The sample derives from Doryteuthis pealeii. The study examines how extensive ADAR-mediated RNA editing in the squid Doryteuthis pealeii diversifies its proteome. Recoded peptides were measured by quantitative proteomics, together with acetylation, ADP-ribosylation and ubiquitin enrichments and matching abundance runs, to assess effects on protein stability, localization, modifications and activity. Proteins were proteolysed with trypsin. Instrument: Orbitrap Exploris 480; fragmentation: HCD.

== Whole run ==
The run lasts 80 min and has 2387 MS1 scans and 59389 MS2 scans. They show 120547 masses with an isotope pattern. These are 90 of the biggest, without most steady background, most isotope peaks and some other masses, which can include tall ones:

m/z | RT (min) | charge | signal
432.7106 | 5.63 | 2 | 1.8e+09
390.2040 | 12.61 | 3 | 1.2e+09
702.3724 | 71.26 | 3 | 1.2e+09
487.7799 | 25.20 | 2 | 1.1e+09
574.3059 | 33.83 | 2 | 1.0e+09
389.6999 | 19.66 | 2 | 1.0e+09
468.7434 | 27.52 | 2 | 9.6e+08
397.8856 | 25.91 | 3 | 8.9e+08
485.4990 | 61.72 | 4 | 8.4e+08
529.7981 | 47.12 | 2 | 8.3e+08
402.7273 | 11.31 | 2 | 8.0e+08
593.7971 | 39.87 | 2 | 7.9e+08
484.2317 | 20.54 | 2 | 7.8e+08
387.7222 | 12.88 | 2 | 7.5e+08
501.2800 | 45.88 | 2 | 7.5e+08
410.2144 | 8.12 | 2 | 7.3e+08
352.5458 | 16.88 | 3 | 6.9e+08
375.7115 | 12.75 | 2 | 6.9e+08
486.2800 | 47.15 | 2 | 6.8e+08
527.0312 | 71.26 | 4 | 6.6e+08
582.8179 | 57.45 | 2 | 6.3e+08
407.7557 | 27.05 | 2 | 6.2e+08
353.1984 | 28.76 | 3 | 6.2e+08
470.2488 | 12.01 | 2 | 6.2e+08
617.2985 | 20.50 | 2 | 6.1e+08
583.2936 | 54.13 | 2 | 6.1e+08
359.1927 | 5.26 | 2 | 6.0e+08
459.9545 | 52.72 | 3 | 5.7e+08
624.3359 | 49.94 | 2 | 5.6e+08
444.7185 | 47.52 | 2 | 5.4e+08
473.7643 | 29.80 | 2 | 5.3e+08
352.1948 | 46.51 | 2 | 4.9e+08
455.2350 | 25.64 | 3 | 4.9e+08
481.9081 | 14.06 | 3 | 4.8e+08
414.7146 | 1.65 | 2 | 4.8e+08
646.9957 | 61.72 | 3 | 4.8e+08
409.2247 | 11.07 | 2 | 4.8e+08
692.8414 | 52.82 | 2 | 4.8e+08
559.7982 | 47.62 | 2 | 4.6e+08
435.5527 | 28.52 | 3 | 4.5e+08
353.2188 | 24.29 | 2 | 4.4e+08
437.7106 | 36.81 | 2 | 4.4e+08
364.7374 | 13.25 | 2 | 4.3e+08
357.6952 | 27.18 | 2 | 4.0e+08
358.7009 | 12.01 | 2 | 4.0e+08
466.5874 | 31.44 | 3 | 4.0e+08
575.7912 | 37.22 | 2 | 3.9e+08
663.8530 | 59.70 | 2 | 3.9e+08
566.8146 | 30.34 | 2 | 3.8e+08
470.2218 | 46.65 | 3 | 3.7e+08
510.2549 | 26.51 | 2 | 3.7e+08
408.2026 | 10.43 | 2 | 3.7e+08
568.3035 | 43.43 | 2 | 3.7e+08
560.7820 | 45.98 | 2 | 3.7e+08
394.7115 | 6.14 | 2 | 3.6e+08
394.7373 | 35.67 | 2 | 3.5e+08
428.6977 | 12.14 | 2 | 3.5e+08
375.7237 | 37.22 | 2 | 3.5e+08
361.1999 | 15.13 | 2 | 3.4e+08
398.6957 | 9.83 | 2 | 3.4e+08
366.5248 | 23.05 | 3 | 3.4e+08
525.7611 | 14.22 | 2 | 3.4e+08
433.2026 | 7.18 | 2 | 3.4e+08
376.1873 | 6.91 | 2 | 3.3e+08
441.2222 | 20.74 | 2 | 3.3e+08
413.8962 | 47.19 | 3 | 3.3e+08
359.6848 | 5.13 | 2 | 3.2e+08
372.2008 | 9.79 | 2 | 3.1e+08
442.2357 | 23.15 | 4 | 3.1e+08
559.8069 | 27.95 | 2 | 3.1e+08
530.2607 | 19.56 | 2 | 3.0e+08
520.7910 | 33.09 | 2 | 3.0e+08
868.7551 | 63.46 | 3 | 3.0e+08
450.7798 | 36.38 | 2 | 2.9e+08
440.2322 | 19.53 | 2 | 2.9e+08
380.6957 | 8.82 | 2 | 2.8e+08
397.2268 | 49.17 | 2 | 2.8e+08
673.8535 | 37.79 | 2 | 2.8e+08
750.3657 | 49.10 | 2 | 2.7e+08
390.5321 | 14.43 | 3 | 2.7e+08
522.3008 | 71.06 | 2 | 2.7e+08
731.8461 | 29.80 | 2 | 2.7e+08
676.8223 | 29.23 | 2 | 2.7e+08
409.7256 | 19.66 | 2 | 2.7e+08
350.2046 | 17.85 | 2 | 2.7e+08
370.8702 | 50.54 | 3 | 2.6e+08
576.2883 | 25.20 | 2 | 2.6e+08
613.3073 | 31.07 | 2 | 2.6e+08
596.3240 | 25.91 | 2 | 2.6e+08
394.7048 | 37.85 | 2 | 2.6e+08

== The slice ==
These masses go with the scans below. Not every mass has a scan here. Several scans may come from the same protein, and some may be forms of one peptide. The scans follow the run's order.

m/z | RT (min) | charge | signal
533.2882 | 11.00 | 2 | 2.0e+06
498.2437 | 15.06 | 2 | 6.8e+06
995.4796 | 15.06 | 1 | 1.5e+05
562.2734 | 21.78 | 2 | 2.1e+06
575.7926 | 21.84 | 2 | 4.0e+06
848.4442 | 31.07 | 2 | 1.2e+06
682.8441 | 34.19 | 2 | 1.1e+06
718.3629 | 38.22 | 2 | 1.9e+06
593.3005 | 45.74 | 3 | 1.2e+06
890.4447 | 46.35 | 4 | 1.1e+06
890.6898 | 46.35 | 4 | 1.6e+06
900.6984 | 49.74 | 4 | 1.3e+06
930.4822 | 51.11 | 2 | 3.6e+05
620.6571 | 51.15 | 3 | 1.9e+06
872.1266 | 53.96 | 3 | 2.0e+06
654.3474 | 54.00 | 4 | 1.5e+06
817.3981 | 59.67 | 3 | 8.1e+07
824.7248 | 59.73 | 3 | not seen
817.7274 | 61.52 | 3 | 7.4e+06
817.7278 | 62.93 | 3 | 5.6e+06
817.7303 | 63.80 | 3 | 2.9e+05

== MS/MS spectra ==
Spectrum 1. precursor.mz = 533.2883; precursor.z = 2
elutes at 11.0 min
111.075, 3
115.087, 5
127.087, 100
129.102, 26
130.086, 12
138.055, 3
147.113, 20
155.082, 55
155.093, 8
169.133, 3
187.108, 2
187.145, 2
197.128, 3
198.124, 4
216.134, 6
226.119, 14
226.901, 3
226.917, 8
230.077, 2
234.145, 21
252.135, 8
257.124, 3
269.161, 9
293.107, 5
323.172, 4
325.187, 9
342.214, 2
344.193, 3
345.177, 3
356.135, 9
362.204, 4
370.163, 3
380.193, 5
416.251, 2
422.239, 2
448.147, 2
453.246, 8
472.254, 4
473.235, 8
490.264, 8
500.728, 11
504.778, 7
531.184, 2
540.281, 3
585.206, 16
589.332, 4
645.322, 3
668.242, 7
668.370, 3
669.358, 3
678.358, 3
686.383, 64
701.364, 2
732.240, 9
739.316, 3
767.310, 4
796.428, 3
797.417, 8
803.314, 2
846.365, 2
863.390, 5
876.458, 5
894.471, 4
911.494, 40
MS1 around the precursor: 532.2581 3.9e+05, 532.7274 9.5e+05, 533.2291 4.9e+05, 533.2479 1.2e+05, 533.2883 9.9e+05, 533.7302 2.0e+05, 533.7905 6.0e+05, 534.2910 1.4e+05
Peaks accounted for:
* 147.113 = y1
* 234.145 = y2
* 362.204 = y3
* 490.264 = y4
* 589.332 = y5
* 686.383 = y6
* 911.494 = y8
* 504.778 = y9^2+
* 155.082 = b2
* 252.135 = b3
* 380.193 = b4
* 129.102 = y1-18
* 130.086 = y1-17
* 216.134 = y2-18
* 344.193 = y3-18
* 345.177 = y3-17
* 472.254 = y4-18
* 473.235 = y4-17
* 668.370 = y6-18
* 669.358 = y6-17
* 796.428 = y7-18
* 797.417 = y7-17
* 894.471 = y8-17
* 127.087 = a2
* 169.133 = int(PV-28)
* 197.128 = int(PV)
* 198.124 = int(PQ-28)
* 226.119 = int(PQ)
* 257.124 = int(QQ)
* 323.172 = int(PPQ)
* 325.187 = int(QPV)
* 422.239 = int(PQPV)
* 453.246 = int(QPVQ)
* 540.281 = int(PVQQS)
* 678.358 = int(PQPVQQ)
Suggested sequence: GPPQPVQQSK
Est. probability: 99%
Source protein: Synaptobrevin (P47194, Doryteuthis pealeii)

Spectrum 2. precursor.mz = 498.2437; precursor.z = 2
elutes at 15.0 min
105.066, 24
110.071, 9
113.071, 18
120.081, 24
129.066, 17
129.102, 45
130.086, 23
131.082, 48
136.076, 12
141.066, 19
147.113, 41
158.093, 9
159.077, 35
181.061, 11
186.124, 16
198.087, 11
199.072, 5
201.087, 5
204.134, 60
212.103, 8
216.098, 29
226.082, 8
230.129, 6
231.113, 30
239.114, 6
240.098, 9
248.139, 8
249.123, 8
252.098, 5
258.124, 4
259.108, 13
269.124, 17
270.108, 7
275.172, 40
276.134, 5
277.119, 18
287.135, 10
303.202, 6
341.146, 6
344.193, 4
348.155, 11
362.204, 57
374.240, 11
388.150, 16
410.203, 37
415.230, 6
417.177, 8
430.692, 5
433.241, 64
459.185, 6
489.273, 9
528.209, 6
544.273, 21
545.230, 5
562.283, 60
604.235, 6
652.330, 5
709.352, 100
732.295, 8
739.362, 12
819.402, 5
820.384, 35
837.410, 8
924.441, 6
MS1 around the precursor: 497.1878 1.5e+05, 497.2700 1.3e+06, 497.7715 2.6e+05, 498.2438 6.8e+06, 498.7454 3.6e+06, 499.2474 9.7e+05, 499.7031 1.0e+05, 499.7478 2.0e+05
Peaks accounted for:
* 147.113 = y1
* 204.134 = y2
* 275.172 = y3
* 362.204 = y4
* 433.241 = y5
* 562.283 = y6
* 709.352 = y7
* 837.410 = y8
* 924.441 = y9
* 159.077 = b2
* 287.135 = b3
* 129.102 = y1-18
* 130.086 = y1-17
* 186.124 = y2-18
* 344.193 = y4-18
* 415.230 = y5-18
* 544.273 = y6-18
* 819.402 = y8-18
* 820.384 = y8-17
* 410.203 = y8-18^2+
* 141.066 = b2-18
* 269.124 = b3-18
* 270.108 = b3-17
* 417.177 = b4-17
* 131.082 = a2
* 129.066 = int(AG)
* 198.087 = int(SQ-18)
* 201.087 = int(EA)
* 216.098 = int(SQ)
* 248.139 = int(QF-28)
* 249.123 = int(FE-28)
* 259.108 = int(FE-18)
* 276.134 = int(QF)
* 277.119 = int(FE)
* 348.155 = int(FEA)
* 120.081 = imm. F
Suggested sequence: ASQFEASAGK
Est. probability: 99%
Source protein: Synaptobrevin (P47194, Doryteuthis pealeii)

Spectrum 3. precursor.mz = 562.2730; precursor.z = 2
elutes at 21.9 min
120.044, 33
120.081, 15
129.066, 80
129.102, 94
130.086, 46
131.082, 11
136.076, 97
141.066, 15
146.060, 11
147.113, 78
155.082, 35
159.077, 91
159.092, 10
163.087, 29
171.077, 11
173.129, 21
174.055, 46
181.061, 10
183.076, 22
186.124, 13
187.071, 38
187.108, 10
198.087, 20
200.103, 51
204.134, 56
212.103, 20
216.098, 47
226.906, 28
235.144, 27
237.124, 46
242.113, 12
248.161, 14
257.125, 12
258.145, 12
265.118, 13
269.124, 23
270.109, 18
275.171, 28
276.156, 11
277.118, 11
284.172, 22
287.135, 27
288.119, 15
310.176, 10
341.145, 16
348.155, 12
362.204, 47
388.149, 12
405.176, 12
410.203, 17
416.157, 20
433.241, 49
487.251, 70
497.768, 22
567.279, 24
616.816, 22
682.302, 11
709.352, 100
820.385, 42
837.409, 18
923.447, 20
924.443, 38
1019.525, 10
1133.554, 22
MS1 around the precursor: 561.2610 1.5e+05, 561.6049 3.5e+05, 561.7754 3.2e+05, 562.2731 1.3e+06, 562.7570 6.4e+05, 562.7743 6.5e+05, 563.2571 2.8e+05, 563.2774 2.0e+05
Compared with scan 2, this peptide measures about 128.06 Da heavier. Shared peaks include scan 2's y1, y2, y3, y4, y5, y7, y8 and y9. Moved by the same mass: that scan's b2 to 287.135 (b4 here).
Peaks accounted for:
* 147.113 = y1
* 204.134 = y2
* 275.171 = y3
* 362.204 = y4
* 433.241 = y5
* 709.352 = y7
* 837.409 = y8
* 924.443 = y9
* 129.066 = b2
* 200.103 = b3
* 287.135 = b4
* 129.102 = y1-18
* 130.086 = y1-17
* 186.124 = y2-18
* 187.108 = y2-17
* 258.145 = y3-17
* 820.385 = y8-17
* 410.203 = y8-18^2+
* 269.124 = b4-18
* 198.087 = int(GAS-18)
* 216.098 = int(GAS)
* 270.109 = int(EAS-18)
* 288.119 = int(EAS)
* 348.155 = int(FEA)
* 405.176 = int(QFE)
* 120.081 = imm. F
Suggested sequence: AGASQFEASAGK
Est. probability: 99%
Source protein: Synaptobrevin (P47194, Doryteuthis pealeii)

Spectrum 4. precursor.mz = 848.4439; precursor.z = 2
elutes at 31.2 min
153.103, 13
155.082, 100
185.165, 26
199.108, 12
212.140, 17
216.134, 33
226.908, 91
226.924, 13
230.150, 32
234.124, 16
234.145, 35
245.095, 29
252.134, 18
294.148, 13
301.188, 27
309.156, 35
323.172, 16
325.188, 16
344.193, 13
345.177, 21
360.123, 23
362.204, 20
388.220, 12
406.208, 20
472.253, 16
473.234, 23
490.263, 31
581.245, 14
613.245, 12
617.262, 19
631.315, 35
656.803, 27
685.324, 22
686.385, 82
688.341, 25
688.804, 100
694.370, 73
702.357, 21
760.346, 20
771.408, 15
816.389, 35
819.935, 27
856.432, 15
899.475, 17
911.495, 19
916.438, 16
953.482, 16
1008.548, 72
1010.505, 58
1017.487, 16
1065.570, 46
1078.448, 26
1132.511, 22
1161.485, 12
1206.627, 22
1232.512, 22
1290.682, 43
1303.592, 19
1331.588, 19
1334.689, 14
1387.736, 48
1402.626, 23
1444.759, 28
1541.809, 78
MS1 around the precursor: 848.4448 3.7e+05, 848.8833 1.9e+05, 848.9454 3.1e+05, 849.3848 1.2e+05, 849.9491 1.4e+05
Relative to scan 1, this peptide measures about 630.31 Da heavier. Shared peaks include scan 1's b2, b3, y2, y3, y4, y6 and y8. Shifted by that mass, divided by the ion's charge: that scan's b4 to 1010.505 (b11 here), y9^2+ to 819.935 (y16^2+ here).
Peaks accounted for:
* 234.145 = y2
* 362.204 = y3
* 490.263 = y4
* 686.385 = y6
* 911.495 = y8
* 1008.548 = y9
* 1065.570 = y10
* 1290.682 = y12
* 1387.736 = y13
* 694.370 = y13^2+
* 1444.759 = y14
* 1541.809 = y15
* 771.408 = y15^2+
* 819.935 = y16^2+
* 155.082 = b2
* 252.134 = b3
* 309.156 = b4
* 406.208 = b5
* 631.315 = b7
* 688.341 = b8
* 1010.505 = b11
* 1206.627 = b13
* 1334.689 = b14
* 216.134 = y2-18
* 344.193 = y3-18
* 345.177 = y3-17
* 472.253 = y4-18
* 473.234 = y4-17
* 234.124 = b3-18
* 323.172 = int(PPQ)
* 325.188 = int(QPV)
Suggested sequence: GPPGPPQGPPQPVQQSK
Est. probability: 99%
Source protein: Synaptobrevin (P47194, Doryteuthis pealeii)

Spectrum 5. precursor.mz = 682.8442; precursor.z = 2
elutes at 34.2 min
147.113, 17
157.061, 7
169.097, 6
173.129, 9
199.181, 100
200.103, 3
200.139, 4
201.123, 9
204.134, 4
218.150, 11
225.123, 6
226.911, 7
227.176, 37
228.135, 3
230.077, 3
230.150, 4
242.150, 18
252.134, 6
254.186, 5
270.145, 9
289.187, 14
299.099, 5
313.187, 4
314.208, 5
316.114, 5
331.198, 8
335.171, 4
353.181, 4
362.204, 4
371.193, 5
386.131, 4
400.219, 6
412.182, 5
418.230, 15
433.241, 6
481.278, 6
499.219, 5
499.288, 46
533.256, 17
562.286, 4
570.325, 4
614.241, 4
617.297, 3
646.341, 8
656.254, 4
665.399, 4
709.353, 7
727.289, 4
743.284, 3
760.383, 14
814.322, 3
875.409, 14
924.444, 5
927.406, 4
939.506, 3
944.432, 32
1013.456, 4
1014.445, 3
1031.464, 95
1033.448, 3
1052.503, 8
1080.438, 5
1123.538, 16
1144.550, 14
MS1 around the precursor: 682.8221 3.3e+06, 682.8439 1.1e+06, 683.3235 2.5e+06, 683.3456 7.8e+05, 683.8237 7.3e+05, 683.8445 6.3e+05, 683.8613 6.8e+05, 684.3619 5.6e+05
Relative to scan 3, the neutral mass is about 241.14 Da heavier. Shared peaks include scan 3's y1, y2, y4, y5, y7 and y9.
Peaks accounted for:
* 147.113 = y1
* 204.134 = y2
* 362.204 = y4
* 433.241 = y5
* 562.286 = y6
* 709.353 = y7
* 924.444 = y9
* 1052.503 = y11
* 1123.538 = y12
* 242.150 = b2
* 313.187 = b3
* 617.297 = y13-18^2+
* 225.123 = b2-17
* 353.181 = b4-17
Suggested sequence: LQAGASQFEASAGK
Est. probability: 90%
Source protein: Synaptobrevin (P47194, Doryteuthis pealeii)

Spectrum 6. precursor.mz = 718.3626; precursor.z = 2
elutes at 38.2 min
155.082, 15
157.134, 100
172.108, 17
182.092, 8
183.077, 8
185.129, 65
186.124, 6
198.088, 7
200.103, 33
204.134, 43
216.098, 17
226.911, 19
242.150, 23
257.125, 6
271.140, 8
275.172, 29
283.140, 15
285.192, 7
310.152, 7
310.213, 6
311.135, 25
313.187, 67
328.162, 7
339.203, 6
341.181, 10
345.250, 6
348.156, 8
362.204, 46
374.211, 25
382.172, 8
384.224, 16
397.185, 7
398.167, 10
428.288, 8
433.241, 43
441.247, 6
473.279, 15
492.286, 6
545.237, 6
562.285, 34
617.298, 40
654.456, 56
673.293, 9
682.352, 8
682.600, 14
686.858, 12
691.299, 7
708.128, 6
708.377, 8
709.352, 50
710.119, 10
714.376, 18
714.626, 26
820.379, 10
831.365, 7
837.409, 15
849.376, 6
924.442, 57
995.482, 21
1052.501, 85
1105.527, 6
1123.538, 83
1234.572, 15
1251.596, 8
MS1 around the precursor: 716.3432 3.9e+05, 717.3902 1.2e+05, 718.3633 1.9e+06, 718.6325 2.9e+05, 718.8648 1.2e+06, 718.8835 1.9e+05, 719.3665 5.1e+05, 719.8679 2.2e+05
Compared with scan 5, the neutral mass is about 71.04 Da heavier. Shared peaks include that scan's y2, y4, y5, y6, y7, y9, y11 and y12. Shifted by that mass: that scan's b2 to 313.187 (b3 here), b3 to 384.224 (b4 here).
Peaks accounted for:
* 204.134 = y2
* 275.172 = y3
* 362.204 = y4
* 433.241 = y5
* 562.285 = y6
* 709.352 = y7
* 837.409 = y8
* 924.442 = y9
* 995.482 = y10
* 1052.501 = y11
* 1123.538 = y12
* 1251.596 = y13
* 185.129 = b2
* 313.187 = b3
* 384.224 = b4
* 441.247 = b5
* 186.124 = y2-18
* 820.379 = y8-17
* 1105.527 = y12-18
* 1234.572 = y13-17
* 617.298 = y13-18^2+
* 157.134 = a2
* 285.192 = a3
* 172.108 = int(QA-28)
* 198.088 = int(SQ-18)
* 200.103 = int(QA)
* 216.098 = int(SQ)
* 242.150 = int(LQ)
* 257.125 = int(QAG)
* 328.162 = int(QAGA)
* 348.156 = int(FEA)
Suggested sequence: ALQAGASQFEASAGK
Est. probability: 99%
Source protein: Synaptobrevin (P47194, Doryteuthis pealeii)

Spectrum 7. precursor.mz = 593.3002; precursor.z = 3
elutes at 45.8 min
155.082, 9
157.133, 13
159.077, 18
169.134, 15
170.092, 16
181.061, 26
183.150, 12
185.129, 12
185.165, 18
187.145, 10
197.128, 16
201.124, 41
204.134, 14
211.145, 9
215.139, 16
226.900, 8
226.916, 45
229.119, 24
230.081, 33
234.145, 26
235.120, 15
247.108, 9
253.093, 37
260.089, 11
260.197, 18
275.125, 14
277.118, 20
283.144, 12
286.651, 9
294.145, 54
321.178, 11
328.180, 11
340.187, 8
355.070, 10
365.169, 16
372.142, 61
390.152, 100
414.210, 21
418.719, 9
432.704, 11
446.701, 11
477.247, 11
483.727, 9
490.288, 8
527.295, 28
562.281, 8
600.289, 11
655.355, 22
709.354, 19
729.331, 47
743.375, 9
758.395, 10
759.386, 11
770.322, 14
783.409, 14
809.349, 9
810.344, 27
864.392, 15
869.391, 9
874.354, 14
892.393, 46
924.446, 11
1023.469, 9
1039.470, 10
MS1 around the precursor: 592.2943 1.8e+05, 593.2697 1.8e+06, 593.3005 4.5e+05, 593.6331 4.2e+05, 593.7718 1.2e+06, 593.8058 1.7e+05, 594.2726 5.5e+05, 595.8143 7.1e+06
Relative to scan 6, this peptide measures about 342.17 Da heavier. The peaks in common include that scan's y2, y6, y7 and y9. Moved by the same mass: that scan's b2 to 527.295 (b5 here), b3 to 655.355 (b6 here), b5 to 783.409 (b8 here).
Peaks accounted for:
* 204.134 = y2
* 562.281 = y6
* 709.354 = y7
* 924.446 = y9
* 414.210 = b4
* 527.295 = b5
* 655.355 = b6
* 328.180 = b6^2+
* 783.409 = b8
* 418.719 = b9-18^2+
* 600.289 = b12-17^2+
Suggested sequence: RADALQAGASQFEASAGK
Est. probability: 85%
Alternative assignments: other (15%)
Source protein: Synaptobrevin (P47194, Doryteuthis pealeii)

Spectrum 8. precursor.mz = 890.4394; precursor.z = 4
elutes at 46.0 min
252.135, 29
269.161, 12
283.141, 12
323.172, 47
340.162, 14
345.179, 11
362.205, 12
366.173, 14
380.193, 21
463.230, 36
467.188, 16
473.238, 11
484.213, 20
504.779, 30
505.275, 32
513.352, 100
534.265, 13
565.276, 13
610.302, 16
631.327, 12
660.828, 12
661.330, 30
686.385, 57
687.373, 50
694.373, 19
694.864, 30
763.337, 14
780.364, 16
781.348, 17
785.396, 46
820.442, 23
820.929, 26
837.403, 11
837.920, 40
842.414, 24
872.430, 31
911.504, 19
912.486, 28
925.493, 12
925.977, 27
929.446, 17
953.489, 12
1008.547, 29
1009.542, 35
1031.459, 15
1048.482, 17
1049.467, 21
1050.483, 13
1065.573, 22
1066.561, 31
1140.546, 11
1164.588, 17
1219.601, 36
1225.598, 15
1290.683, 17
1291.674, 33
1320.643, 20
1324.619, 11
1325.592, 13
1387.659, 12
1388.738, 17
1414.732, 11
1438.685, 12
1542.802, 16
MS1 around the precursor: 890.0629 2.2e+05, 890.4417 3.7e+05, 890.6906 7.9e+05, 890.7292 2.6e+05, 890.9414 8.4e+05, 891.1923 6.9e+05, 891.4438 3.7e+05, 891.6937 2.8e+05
Peaks accounted for:
* 362.205 = y3
* 686.385 = y6
* 912.486 = y8
* 1009.542 = y9
* 505.275 = y9^2+
* 1066.561 = y10
* 1291.674 = y12
* 1388.738 = y13
* 694.864 = y13^2+
* 1542.802 = y15
* 820.442 = y16^2+
* 925.977 = y19^2+
* 484.213 = b5
* 780.364 = b8
* 837.403 = b9
* 1048.482 = b12
* 345.179 = y3-17
* 473.238 = y4-17
* 467.188 = b5-17
* 763.337 = b8-17
* 1031.459 = b12-17
* 252.135 = int(GPP)
* 283.141 = int(GPQ)
* 323.172 = int(PPQ)
* 340.162 = int(PQN)
* 380.193 = int(GPPQ)
* 463.230 = int(PGGPPG)
* 565.276 = int(PQNPQ)
Suggested sequence: SGPQNPQAGPGGPPSGPPQPGGPPGPPQGPPQ[+0.9840]PVQQSK
Est. probability: 30%
Alternative assignments: SGPQNPQAGPGGPPSGPPQPGGPPGPPQ[+0.9840]GPPQPVQQSK (30%); SGPQNPQAGPGGPPSGPPQPGGPPGPPQGPPQPVQ[+0.9840]QSK (20%); other (20%)
Positional isomers that this scan does not fully resolve.
Source protein: Synaptobrevin (P47194, Doryteuthis pealeii), if the peptide is right

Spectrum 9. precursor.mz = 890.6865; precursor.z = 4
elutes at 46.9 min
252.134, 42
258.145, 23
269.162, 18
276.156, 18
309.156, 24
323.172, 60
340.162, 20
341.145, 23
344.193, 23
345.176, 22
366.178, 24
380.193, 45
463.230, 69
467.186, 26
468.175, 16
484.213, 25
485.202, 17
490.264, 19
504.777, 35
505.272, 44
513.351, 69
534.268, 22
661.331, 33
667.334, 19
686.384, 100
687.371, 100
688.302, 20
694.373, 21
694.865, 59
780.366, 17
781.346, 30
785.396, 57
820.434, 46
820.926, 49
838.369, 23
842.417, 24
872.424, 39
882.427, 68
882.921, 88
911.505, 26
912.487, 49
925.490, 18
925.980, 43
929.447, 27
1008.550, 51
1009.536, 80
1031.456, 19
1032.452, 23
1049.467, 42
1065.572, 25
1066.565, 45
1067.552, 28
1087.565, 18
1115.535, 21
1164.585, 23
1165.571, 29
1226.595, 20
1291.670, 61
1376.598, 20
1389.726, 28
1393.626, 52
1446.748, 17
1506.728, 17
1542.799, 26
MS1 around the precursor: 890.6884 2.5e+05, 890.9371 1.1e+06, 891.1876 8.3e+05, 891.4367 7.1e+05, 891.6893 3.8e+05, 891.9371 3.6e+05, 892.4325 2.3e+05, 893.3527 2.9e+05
Peaks accounted for:
* 490.264 = y4
* 686.384 = y6
* 912.487 = y8
* 1009.536 = y9
* 505.272 = y9^2+
* 1066.565 = y10
* 1291.670 = y12
* 694.865 = y13^2+
* 1542.799 = y15
* 820.434 = y16^2+
* 925.980 = y19^2+
* 485.202 = b5
* 781.346 = b8
* 838.369 = b9
* 1049.467 = b12
* 344.193 = y3-18
* 345.176 = y3-17
* 467.186 = b5-18
* 468.175 = b5-17
* 1031.456 = b12-18
* 1032.452 = b12-17
* 252.134 = int(GPP)
* 309.156 = int(PGGP)
* 323.172 = int(PPQ)
* 340.162 = int(NPQ)
* 341.145 = int(PQ[+0.9840]N)
* 380.193 = int(GPPQ)
* 463.230 = int(PGGPPG)
* 534.268 = int(PPQPGG)
Suggested sequence: SGPQ[+0.9840]NPQAGPGGPPSGPPQPGGPPGPPQGPPQ[+0.9840]PVQQSK
Est. probability: 35%
Alternative assignments: SGPQN[+0.9840]PQAGPGGPPSGPPQPGGPPGPPQGPPQ[+0.9840]PVQQSK (30%); SGPQ[+0.9840]NPQAGPGGPPSGPPQPGGPPGPPQ[+0.9840]GPPQPVQQSK (5%); SGPQN[+0.9840]PQAGPGGPPSGPPQPGGPPGPPQ[+0.9840]GPPQPVQQSK (5%); other (25%)
Positional isomers that this scan does not fully resolve.
Source protein: Synaptobrevin (P47194, Doryteuthis pealeii), if the peptide is right

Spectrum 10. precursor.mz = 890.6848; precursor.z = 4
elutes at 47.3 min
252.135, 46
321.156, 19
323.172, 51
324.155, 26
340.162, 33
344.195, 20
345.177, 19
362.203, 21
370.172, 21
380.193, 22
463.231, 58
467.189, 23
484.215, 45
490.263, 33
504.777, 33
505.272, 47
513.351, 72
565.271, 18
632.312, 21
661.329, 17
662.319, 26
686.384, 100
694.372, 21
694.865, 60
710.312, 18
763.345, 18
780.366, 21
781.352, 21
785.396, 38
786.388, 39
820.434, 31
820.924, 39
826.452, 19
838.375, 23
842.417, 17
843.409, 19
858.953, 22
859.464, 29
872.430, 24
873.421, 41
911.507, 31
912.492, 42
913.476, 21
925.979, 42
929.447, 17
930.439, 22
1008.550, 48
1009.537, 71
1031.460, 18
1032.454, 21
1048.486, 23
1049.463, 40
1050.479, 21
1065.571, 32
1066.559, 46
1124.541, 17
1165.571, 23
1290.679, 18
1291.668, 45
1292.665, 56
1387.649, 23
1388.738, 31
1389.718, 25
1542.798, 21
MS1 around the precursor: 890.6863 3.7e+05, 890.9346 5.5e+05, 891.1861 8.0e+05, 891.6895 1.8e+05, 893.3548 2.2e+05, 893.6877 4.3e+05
Relative to scan 4, this peptide measures about 1863.84 Da heavier. The peaks in common include that scan's y3, y4 and y6.
Peaks accounted for:
* 362.203 = y3
* 490.263 = y4
* 686.384 = y6
* 912.492 = y8
* 1009.537 = y9
* 505.272 = y9^2+
* 1066.559 = y10
* 1291.668 = y12
* 1388.738 = y13
* 694.865 = y13^2+
* 1542.798 = y15
* 820.434 = y16^2+
* 925.979 = y19^2+
* 370.172 = b4
* 484.215 = b5
* 710.312 = b7
* 781.352 = b8
* 838.375 = b9
* 1049.463 = b12
* 1387.649 = b16
* 344.195 = y3-18
* 345.177 = y3-17
* 467.189 = b5-17
* 763.345 = b8-18
* 1031.460 = b12-18
* 1032.454 = b12-17
* 252.135 = int(GPP)
* 323.172 = int(PPQ)
* 324.155 = int(PPQ[+0.9840])
* 340.162 = int(PQN)
* 380.193 = int(GPPQ)
* 463.231 = int(PGGPPG)
* 1292.665 = y12 isotope
Suggested sequence: SGPQNPQ[+0.9840]AGPGGPPSGPPQPGGPPGPPQGPPQ[+0.9840]PVQQSK
Est. probability: 80%
Alternative assignments: SGPQNPQ[+0.9840]AGPGGPPSGPPQPGGPPGPPQ[+0.9840]GPPQPVQQSK (5%); other (15%)
Positional isomers that this scan does not fully resolve.
Source protein: Synaptobrevin (P47194, Doryteuthis pealeii)

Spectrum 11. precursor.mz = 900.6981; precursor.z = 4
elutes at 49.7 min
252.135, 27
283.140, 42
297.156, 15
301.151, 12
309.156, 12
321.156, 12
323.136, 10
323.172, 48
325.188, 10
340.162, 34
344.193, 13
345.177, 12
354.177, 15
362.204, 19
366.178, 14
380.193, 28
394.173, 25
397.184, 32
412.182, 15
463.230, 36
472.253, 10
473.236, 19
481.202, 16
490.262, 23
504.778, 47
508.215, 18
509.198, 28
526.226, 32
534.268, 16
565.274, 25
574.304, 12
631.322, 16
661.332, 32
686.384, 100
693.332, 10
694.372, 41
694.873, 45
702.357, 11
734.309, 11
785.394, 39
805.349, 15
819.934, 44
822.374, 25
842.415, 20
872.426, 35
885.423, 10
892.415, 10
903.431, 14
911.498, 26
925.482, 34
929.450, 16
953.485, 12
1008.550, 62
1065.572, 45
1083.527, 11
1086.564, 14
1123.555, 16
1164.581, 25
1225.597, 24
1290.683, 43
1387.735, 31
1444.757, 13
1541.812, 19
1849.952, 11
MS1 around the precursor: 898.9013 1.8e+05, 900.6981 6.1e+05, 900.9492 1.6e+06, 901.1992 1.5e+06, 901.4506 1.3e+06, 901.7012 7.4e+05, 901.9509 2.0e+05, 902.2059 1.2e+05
Against scan 4, this peptide measures about 1903.89 Da heavier. Recurring here: that scan's y9, y10, y12, y13, y13^2+, y14, y15 and y16^2+.
Peaks accounted for:
* 362.204 = y3
* 490.262 = y4
* 686.384 = y6
* 911.498 = y8
* 1008.550 = y9
* 504.778 = y9^2+
* 1065.572 = y10
* 1290.683 = y12
* 1387.735 = y13
* 694.372 = y13^2+
* 1444.757 = y14
* 1541.812 = y15
* 819.934 = y16^2+
* 1849.952 = y19
* 925.482 = y19^2+
* 1086.564 = y22^2+
* 412.182 = b4
* 526.226 = b5
* 822.374 = b8
* 344.193 = y3-18
* 345.177 = y3-17
* 472.253 = y4-18
* 473.236 = y4-17
* 394.173 = b4-18
* 508.215 = b5-18
* 509.198 = b5-17
* 734.309 = b7-17
* 805.349 = b8-17
* 252.135 = int(GPP)
* 283.140 = int(GPQ)
* 297.156 = int(PQA)
* 309.156 = int(PGGP)
* 323.172 = int(PPQ)
* 325.188 = int(QPV)
* 340.162 = int(PQN)
* 354.177 = int(PQAG)
* 380.193 = int(GPPQ)
* 397.184 = int(GPQN)
* 463.230 = int(PGGPPG)
* 534.268 = int(PPQPGG)
* 565.274 = int(PQNPQ)
* 574.304 = int(PPGPPQ)
* 694.873 = y13^2+ isotope
Suggested sequence: [+42.0106]-SGPQNPQAGPGGPPSGPPQPGGPPGPPQGPPQPVQQSK
Est. probability: 90%
Source protein: Synaptobrevin (P47194, Doryteuthis pealeii)

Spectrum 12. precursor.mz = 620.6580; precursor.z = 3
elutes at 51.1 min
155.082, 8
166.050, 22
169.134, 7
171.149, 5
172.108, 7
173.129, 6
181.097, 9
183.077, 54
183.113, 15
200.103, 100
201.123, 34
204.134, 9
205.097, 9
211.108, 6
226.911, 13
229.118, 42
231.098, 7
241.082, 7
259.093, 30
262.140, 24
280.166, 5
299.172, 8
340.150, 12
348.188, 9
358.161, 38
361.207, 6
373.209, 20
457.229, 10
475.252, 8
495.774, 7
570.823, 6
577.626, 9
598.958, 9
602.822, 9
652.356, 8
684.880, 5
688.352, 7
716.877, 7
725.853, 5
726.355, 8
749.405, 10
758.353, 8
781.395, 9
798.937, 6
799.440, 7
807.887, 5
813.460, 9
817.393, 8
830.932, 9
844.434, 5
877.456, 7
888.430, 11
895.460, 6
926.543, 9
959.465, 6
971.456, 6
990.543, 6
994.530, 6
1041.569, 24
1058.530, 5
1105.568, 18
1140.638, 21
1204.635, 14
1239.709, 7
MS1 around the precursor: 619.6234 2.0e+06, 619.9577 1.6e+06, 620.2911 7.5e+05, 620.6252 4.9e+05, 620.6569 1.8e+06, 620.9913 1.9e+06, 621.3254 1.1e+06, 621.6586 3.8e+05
Peaks accounted for:
* 262.140 = y2
* 361.207 = y3
* 475.252 = y4
* 877.456 = y7
* 990.543 = y8
* 495.774 = y8^2+
* 1105.568 = y9
* 1204.635 = y10
* 602.822 = y10^2+
* 652.356 = y11^2+
* 716.877 = y12^2+
* 781.395 = y13^2+
* 830.932 = y14^2+
* 200.103 = b2
* 299.172 = b3
* 813.460 = y7-64
* 926.543 = y8-64
* 1041.569 = y9-64
* 1140.638 = y10-64
* 570.823 = y10-64^2+
* 1239.709 = y11-64
* 684.880 = y12-64^2+
* 798.937 = y14-64^2+
* 183.077 = b2-17
* 172.108 = a2
* 340.150 = int(VEE-18)
* 358.161 = int(VEE)
* 457.229 = int(VEEV)
* 799.440 = y14-64^2+ isotope
Suggested sequence: AQVEEVVDIM[+15.9949]RVNVDK
Est. probability: 99%
Source protein: Synaptobrevin (P47194, Doryteuthis pealeii)

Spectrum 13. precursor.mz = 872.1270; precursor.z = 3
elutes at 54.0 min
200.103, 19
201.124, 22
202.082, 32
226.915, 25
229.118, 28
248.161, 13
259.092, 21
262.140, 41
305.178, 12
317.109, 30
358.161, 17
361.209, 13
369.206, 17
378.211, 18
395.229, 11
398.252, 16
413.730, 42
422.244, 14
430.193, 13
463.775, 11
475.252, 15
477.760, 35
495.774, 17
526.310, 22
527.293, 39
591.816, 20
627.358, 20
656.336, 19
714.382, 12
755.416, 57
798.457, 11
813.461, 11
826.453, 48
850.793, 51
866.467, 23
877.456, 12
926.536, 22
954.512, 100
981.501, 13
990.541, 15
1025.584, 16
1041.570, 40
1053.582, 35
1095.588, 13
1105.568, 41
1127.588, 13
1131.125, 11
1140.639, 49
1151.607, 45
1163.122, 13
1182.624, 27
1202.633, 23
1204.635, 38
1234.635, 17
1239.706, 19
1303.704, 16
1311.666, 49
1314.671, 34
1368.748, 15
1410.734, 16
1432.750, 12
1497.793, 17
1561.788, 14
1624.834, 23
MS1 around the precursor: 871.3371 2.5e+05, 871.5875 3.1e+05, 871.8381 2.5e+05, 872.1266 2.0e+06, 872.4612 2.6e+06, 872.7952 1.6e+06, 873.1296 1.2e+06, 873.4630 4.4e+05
Relative to scan 12, the neutral mass is about 754.41 Da heavier. The peaks in common include scan 12's y2, y3, y4, y7, y8, y8^2+, y9 and y10. Moved by the same mass: scan 12's b2 to 954.512 (b8 here), b3 to 1053.582 (b9 here).
Peaks accounted for:
* 262.140 = y2
* 361.209 = y3
* 475.252 = y4
* 877.456 = y7
* 990.541 = y8
* 495.774 = y8^2+
* 1105.568 = y9
* 1204.635 = y10
* 1303.704 = y11
* 1432.750 = y12
* 1561.788 = y13
* 398.252 = b3
* 526.310 = b4
* 627.358 = b5
* 755.416 = b6
* 378.211 = b6^2+
* 826.453 = b7
* 413.730 = b7^2+
* 954.512 = b8
* 477.760 = b8^2+
* 1053.582 = b9
* 527.293 = b9^2+
* 1182.624 = b10
* 591.816 = b10^2+
* 1311.666 = b11
* 656.336 = b11^2+
* 1410.734 = b12
* 1624.834 = b14
* 1127.588 = b19^2+
* 1234.635 = b21^2+
* 813.461 = y7-64
* 926.536 = y8-64
* 463.775 = y8-64^2+
* 1041.570 = y9-64
* 1140.639 = y10-64
* 1239.706 = y11-64
* 1368.748 = y12-64
* 1497.793 = y13-64
* 305.178 = b5-18^2+
* 369.206 = b6-18^2+
* 798.457 = a7
* 1025.584 = a9
* 850.793 = prec-64^3+
* 200.103 = int(QA)
* 201.124 = int(VE-28)
* 229.118 = int(VE)
* 259.092 = int(EE)
* 358.161 = int(VEE)
Suggested sequence: RLQQTQAQVEEVVDIM[+15.9949]RVNVDK
Est. probability: 99%
Source protein: Synaptobrevin (P47194, Doryteuthis pealeii)

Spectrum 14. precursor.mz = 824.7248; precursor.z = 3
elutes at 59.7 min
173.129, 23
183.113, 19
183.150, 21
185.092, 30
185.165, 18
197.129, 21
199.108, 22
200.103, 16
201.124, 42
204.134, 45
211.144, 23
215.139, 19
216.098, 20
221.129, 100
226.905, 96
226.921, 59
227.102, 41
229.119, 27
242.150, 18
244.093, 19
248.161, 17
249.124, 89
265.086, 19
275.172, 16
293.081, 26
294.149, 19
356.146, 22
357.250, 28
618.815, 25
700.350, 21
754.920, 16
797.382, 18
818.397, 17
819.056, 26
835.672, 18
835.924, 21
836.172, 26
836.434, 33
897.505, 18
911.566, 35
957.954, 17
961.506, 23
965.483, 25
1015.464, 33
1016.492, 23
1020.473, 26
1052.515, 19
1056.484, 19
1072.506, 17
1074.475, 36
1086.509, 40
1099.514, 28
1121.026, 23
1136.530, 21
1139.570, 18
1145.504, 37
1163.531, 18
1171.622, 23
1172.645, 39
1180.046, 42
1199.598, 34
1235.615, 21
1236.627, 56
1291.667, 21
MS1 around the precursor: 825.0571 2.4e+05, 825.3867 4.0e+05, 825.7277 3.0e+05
Peaks accounted for:
* 204.134 = y2
* 275.172 = y3
* 1074.475 = y11
* 957.954 = y19^2+
* 1136.530 = y22^2+
* 1180.046 = y23^2+
* 201.124 = b2
* 1015.464 = b9
* 1086.509 = b10
* 1199.598 = b11
* 1020.473 = b19^2+
* 1099.514 = b21^2+
* 1163.531 = b23^2+
* 1056.484 = y11-18
* 183.113 = b2-18
* 173.129 = a2
* 819.056 = prec-17^3+
* 200.103 = int(AGA)
* 216.098 = int(GAS)
Suggested sequence: ISELDDRADALQAGASQFEASAGK, carrying a sodium ion in place of a proton (+21.982 Da) at an undetermined site
Est. probability: 90%
Source protein: Synaptobrevin (P47194, Doryteuthis pealeii)

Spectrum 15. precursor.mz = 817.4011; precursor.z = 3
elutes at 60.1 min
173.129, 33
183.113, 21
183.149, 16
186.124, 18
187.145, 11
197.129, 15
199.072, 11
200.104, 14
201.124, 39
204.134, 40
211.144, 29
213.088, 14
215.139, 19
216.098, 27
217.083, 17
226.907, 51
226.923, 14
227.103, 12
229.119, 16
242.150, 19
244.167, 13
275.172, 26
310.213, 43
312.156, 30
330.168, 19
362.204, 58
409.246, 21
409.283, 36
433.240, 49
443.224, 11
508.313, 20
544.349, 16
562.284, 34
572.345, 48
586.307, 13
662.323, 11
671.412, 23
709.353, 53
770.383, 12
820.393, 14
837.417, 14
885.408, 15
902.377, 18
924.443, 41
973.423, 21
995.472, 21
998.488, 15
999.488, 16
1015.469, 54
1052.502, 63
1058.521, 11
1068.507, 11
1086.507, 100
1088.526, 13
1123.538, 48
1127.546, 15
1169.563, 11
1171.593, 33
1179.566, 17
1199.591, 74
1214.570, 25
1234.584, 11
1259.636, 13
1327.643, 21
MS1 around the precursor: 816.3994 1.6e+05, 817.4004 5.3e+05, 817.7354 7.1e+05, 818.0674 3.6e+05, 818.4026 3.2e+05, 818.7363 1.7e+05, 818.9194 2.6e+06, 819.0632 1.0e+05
Against scan 14, the neutral mass is about 21.97 Da lighter. Shared peaks include that scan's b2, b9, b10, b11, y2 and y3. Moved by the same mass: scan 14's y11 to 1052.502.
Peaks accounted for:
* 204.134 = y2
* 275.172 = y3
* 362.204 = y4
* 433.240 = y5
* 562.284 = y6
* 709.353 = y7
* 837.417 = y8
* 924.443 = y9
* 995.472 = y10
* 1052.502 = y11
* 1123.538 = y12
* 201.124 = b2
* 330.168 = b3
* 1015.469 = b9
* 1086.507 = b10
* 1199.591 = b11
* 1327.643 = b12
* 186.124 = y2-18
* 183.113 = b2-18
* 312.156 = b3-18
* 173.129 = a2
* 1171.593 = a11
* 199.072 = int(SE-18)
* 200.104 = int(QA)
* 216.098 = int(SQ)
* 217.083 = int(SE)
* 229.119 = int(LD)
* 242.150 = int(LQ)
Suggested sequence: ISELDDRADALQAGASQFEASAGK
Est. probability: 99%
Source protein: Synaptobrevin (P47194, Doryteuthis pealeii)

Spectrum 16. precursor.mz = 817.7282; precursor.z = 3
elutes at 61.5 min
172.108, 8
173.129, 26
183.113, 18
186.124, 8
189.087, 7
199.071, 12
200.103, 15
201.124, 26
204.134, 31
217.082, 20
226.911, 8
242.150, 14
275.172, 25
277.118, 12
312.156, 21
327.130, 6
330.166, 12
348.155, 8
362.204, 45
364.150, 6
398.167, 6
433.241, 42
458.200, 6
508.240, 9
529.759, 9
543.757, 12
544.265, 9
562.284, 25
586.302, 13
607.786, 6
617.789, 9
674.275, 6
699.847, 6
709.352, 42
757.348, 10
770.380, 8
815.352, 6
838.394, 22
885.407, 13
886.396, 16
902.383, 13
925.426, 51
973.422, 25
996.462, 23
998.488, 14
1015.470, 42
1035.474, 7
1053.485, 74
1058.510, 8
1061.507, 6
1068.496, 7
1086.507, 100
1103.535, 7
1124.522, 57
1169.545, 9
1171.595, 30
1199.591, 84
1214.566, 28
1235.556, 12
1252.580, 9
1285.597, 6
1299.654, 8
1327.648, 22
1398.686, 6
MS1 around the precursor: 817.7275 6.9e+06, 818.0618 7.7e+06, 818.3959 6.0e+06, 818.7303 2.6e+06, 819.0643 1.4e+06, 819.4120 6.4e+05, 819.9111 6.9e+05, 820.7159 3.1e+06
Relative to scan 15, this peptide measures about 0.98 Da heavier. The peaks in common include scan 15's b11, b12, y2, y3, y4, y5, y6 and y7. Shifted by that mass: scan 15's y8 to 838.394, y9 to 925.426, y10 to 996.462, y11 to 1053.485, y12 to 1124.522.
Peaks accounted for:
* 204.134 = y2
* 275.172 = y3
* 362.204 = y4
* 433.241 = y5
* 562.284 = y6
* 709.352 = y7
* 838.394 = y8
* 925.426 = y9
* 996.462 = y10
* 1053.485 = y11
* 1124.522 = y12
* 1252.580 = y13
* 1061.507 = y21^2+
* 1169.545 = y23^2+
* 201.124 = b2
* 330.166 = b3
* 1015.470 = b9
* 508.240 = b9^2+
* 1086.507 = b10
* 543.757 = b10^2+
* 1199.591 = b11
* 1327.648 = b12
* 1398.686 = b13
* 699.847 = b13^2+
* 186.124 = y2-18
* 1035.474 = y11-18
* 1235.556 = y13-17
* 617.789 = y13-18^2+
* 183.113 = b2-18
* 312.156 = b3-18
* 1068.496 = b10-18
* 173.129 = a2
* 1058.510 = a10
* 1171.595 = a11
* 1299.654 = a12
* 172.108 = int(QA-28)
* 189.087 = int(SE-28)
* 199.071 = int(SE-18)
* 200.103 = int(QA)
* 217.082 = int(SE)
* 242.150 = int(LQ)
* 277.118 = int(Q[+0.9840]F)
* 348.155 = int(FEA)
* 364.150 = int(SQ[+0.9840]F)
* 458.200 = int(DDRA)
Suggested sequence: ISELDDRADALQAGASQ[+0.9840]FEASAGK
Est. probability: 99%
Source protein: Synaptobrevin (P47194, Doryteuthis pealeii)

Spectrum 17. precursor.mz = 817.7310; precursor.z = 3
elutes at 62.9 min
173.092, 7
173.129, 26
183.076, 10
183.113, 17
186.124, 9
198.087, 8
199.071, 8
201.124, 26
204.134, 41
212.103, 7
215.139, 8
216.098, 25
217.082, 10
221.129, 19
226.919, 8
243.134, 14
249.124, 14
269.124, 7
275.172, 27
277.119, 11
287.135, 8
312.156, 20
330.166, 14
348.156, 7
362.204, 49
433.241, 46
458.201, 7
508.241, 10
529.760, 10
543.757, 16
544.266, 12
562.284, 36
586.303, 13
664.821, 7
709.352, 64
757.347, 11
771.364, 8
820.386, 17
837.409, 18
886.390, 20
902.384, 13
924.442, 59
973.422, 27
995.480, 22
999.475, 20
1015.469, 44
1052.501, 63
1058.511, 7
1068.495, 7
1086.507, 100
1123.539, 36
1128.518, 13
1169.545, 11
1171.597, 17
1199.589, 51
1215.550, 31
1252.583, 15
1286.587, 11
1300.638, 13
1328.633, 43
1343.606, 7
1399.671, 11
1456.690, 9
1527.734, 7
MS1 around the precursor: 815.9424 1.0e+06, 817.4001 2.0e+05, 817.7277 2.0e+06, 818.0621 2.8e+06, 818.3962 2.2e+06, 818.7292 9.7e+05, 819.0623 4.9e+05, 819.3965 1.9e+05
The same precursor as scan 16. A modification may sit on another residue here, which would move the fragments between the two sites. Shared peaks include that scan's y2, y3, y4, y5, y6, y7, y13 and y23^2+.
Peaks accounted for:
* 204.134 = y2
* 275.172 = y3
* 362.204 = y4
* 433.241 = y5
* 562.284 = y6
* 709.352 = y7
* 837.409 = y8
* 924.442 = y9
* 995.480 = y10
* 1052.501 = y11
* 1123.539 = y12
* 1252.583 = y13
* 1169.545 = y23^2+
* 201.124 = b2
* 330.166 = b3
* 1015.469 = b9
* 508.241 = b9^2+
* 1086.507 = b10
* 543.757 = b10^2+
* 1199.589 = b11
* 1328.633 = b12
* 664.821 = b12^2+
* 1399.671 = b13
* 1456.690 = b14
* 1527.734 = b15
* 186.124 = y2-18
* 173.092 = y4-17^2+
* 820.386 = y8-17
* 183.113 = b2-18
* 312.156 = b3-18
* 1068.495 = b10-18
* 173.129 = a2
* 1058.511 = a10
* 1171.597 = a11
* 1300.638 = a12
* 198.087 = int(SQ-18)
* 199.071 = int(SE-18)
* 215.139 = int(EL-28)
* 216.098 = int(SQ)
* 217.082 = int(SE)
* 243.134 = int(EL)
* 249.124 = int(FE-28)
* 269.124 = int(ASQ-18)
* 277.119 = int(FE)
* 287.135 = int(ASQ)
* 348.156 = int(FEA)
* 458.201 = int(DDRA)
Suggested sequence: ISELDDRADALQ[+0.9840]AGASQFEASAGK
Est. probability: 99%
Source protein: Synaptobrevin (P47194, Doryteuthis pealeii)

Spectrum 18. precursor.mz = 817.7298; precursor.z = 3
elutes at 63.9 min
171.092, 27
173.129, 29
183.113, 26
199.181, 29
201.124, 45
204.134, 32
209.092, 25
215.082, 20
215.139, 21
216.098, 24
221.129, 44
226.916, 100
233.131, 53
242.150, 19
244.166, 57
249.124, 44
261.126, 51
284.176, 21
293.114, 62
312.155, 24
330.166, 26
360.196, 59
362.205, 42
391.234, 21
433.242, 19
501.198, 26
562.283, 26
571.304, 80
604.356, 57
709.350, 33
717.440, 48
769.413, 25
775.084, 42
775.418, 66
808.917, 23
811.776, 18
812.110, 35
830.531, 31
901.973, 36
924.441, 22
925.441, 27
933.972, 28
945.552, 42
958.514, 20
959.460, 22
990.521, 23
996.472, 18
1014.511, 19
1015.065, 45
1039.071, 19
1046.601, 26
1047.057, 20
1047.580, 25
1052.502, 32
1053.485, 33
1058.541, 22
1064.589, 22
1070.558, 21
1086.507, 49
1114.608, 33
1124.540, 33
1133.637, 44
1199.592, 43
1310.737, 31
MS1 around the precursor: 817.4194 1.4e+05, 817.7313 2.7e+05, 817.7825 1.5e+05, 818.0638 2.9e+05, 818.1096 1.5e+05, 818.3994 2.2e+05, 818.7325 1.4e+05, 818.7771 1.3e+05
The same precursor as scan 17. A modification may sit on another residue here, which would move the fragments between the two sites. Shared peaks include that scan's b3, b10, b11, y2, y4, y5, y6 and y7.
Peaks accounted for:
* 204.134 = y2
* 362.205 = y4
* 433.242 = y5
* 562.283 = y6
* 709.350 = y7
* 996.472 = y10
* 1053.485 = y11
* 201.124 = b2
* 330.166 = b3
* 1086.507 = b10
* 1199.592 = b11
* 1052.502 = y21-18^2+
* 183.113 = b2-18
* 312.155 = b3-18
* 173.129 = a2
* 216.098 = int(GAS)
Suggested sequence: ISELDDRADALQAGASQ[+0.9840]FEASAGK
Est. probability: 50%
Alternative assignments: ISELDDRADALQAGASQFEASAGK selected as M+1 (30%); ISELDDRADALQ[+0.9840]AGASQFEASAGK (10%)
Source protein: Synaptobrevin (P47194, Doryteuthis pealeii)

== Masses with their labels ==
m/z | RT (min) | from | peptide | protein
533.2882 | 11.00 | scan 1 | GPPQPVQQSK | Synaptobrevin (P47194)
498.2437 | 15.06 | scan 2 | ASQFEASAGK | Synaptobrevin (P47194)
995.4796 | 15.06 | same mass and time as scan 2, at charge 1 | ASQFEASAGK | Synaptobrevin (P47194)
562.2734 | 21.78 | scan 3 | AGASQFEASAGK | Synaptobrevin (P47194)
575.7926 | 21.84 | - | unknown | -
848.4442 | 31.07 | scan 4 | GPPGPPQGPPQPVQQSK | Synaptobrevin (P47194)
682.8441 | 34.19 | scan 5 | LQAGASQFEASAGK | Synaptobrevin (P47194)
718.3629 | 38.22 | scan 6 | ALQAGASQFEASAGK | Synaptobrevin (P47194)
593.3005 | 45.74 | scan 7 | RADALQAGASQFEASAGK | Synaptobrevin (P47194)
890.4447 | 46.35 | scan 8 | SGPQNPQAGPGGPPSGPPQPGGPPGPPQGPPQ[+0.9840]PVQQSK (only a guess) | Synaptobrevin (P47194), if the peptide is right
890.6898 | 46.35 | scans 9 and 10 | SGPQNPQ[+0.9840]AGPGGPPSGPPQPGGPPGPPQGPPQ[+0.9840]PVQQSK (site uncertain) | Synaptobrevin (P47194)
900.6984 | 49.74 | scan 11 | [+42.0106]-SGPQNPQAGPGGPPSGPPQPGGPPGPPQGPPQPVQQSK | Synaptobrevin (P47194)
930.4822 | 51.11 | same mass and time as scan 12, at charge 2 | AQVEEVVDIM[+15.9949]RVNVDK | Synaptobrevin (P47194)
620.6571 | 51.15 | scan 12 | AQVEEVVDIM[+15.9949]RVNVDK | Synaptobrevin (P47194)
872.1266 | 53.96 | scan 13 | RLQQTQAQVEEVVDIM[+15.9949]RVNVDK | Synaptobrevin (P47194)
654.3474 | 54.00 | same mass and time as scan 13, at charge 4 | RLQQTQAQVEEVVDIM[+15.9949]RVNVDK | Synaptobrevin (P47194)
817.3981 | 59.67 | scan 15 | ISELDDRADALQAGASQFEASAGK | Synaptobrevin (P47194)
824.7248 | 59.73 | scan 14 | ISELDDRADALQAGASQFEASAGK and a sodium ion in place of a proton (+21.982 Da), position not fixed by the fragments | Synaptobrevin (P47194)
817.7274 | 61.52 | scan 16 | ISELDDRADALQAGASQ[+0.9840]FEASAGK | Synaptobrevin (P47194)
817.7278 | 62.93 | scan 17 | ISELDDRADALQ[+0.9840]AGASQFEASAGK | Synaptobrevin (P47194)
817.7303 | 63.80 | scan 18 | ISELDDRADALQAGASQ[+0.9840]FEASAGK (modification uncertain) | Synaptobrevin (P47194)

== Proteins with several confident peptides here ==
- Scans 1, 2, 3, 4, 5, 6, 7, 10, 11, 12, 13, 14, 15, 16, 17 and 18: 11 peptides of Synaptobrevin (P47194, Doryteuthis pealeii). These scans cover residues 2-61 and 69-92 of its 125 residues. Scans 8 and 9 may belong here too.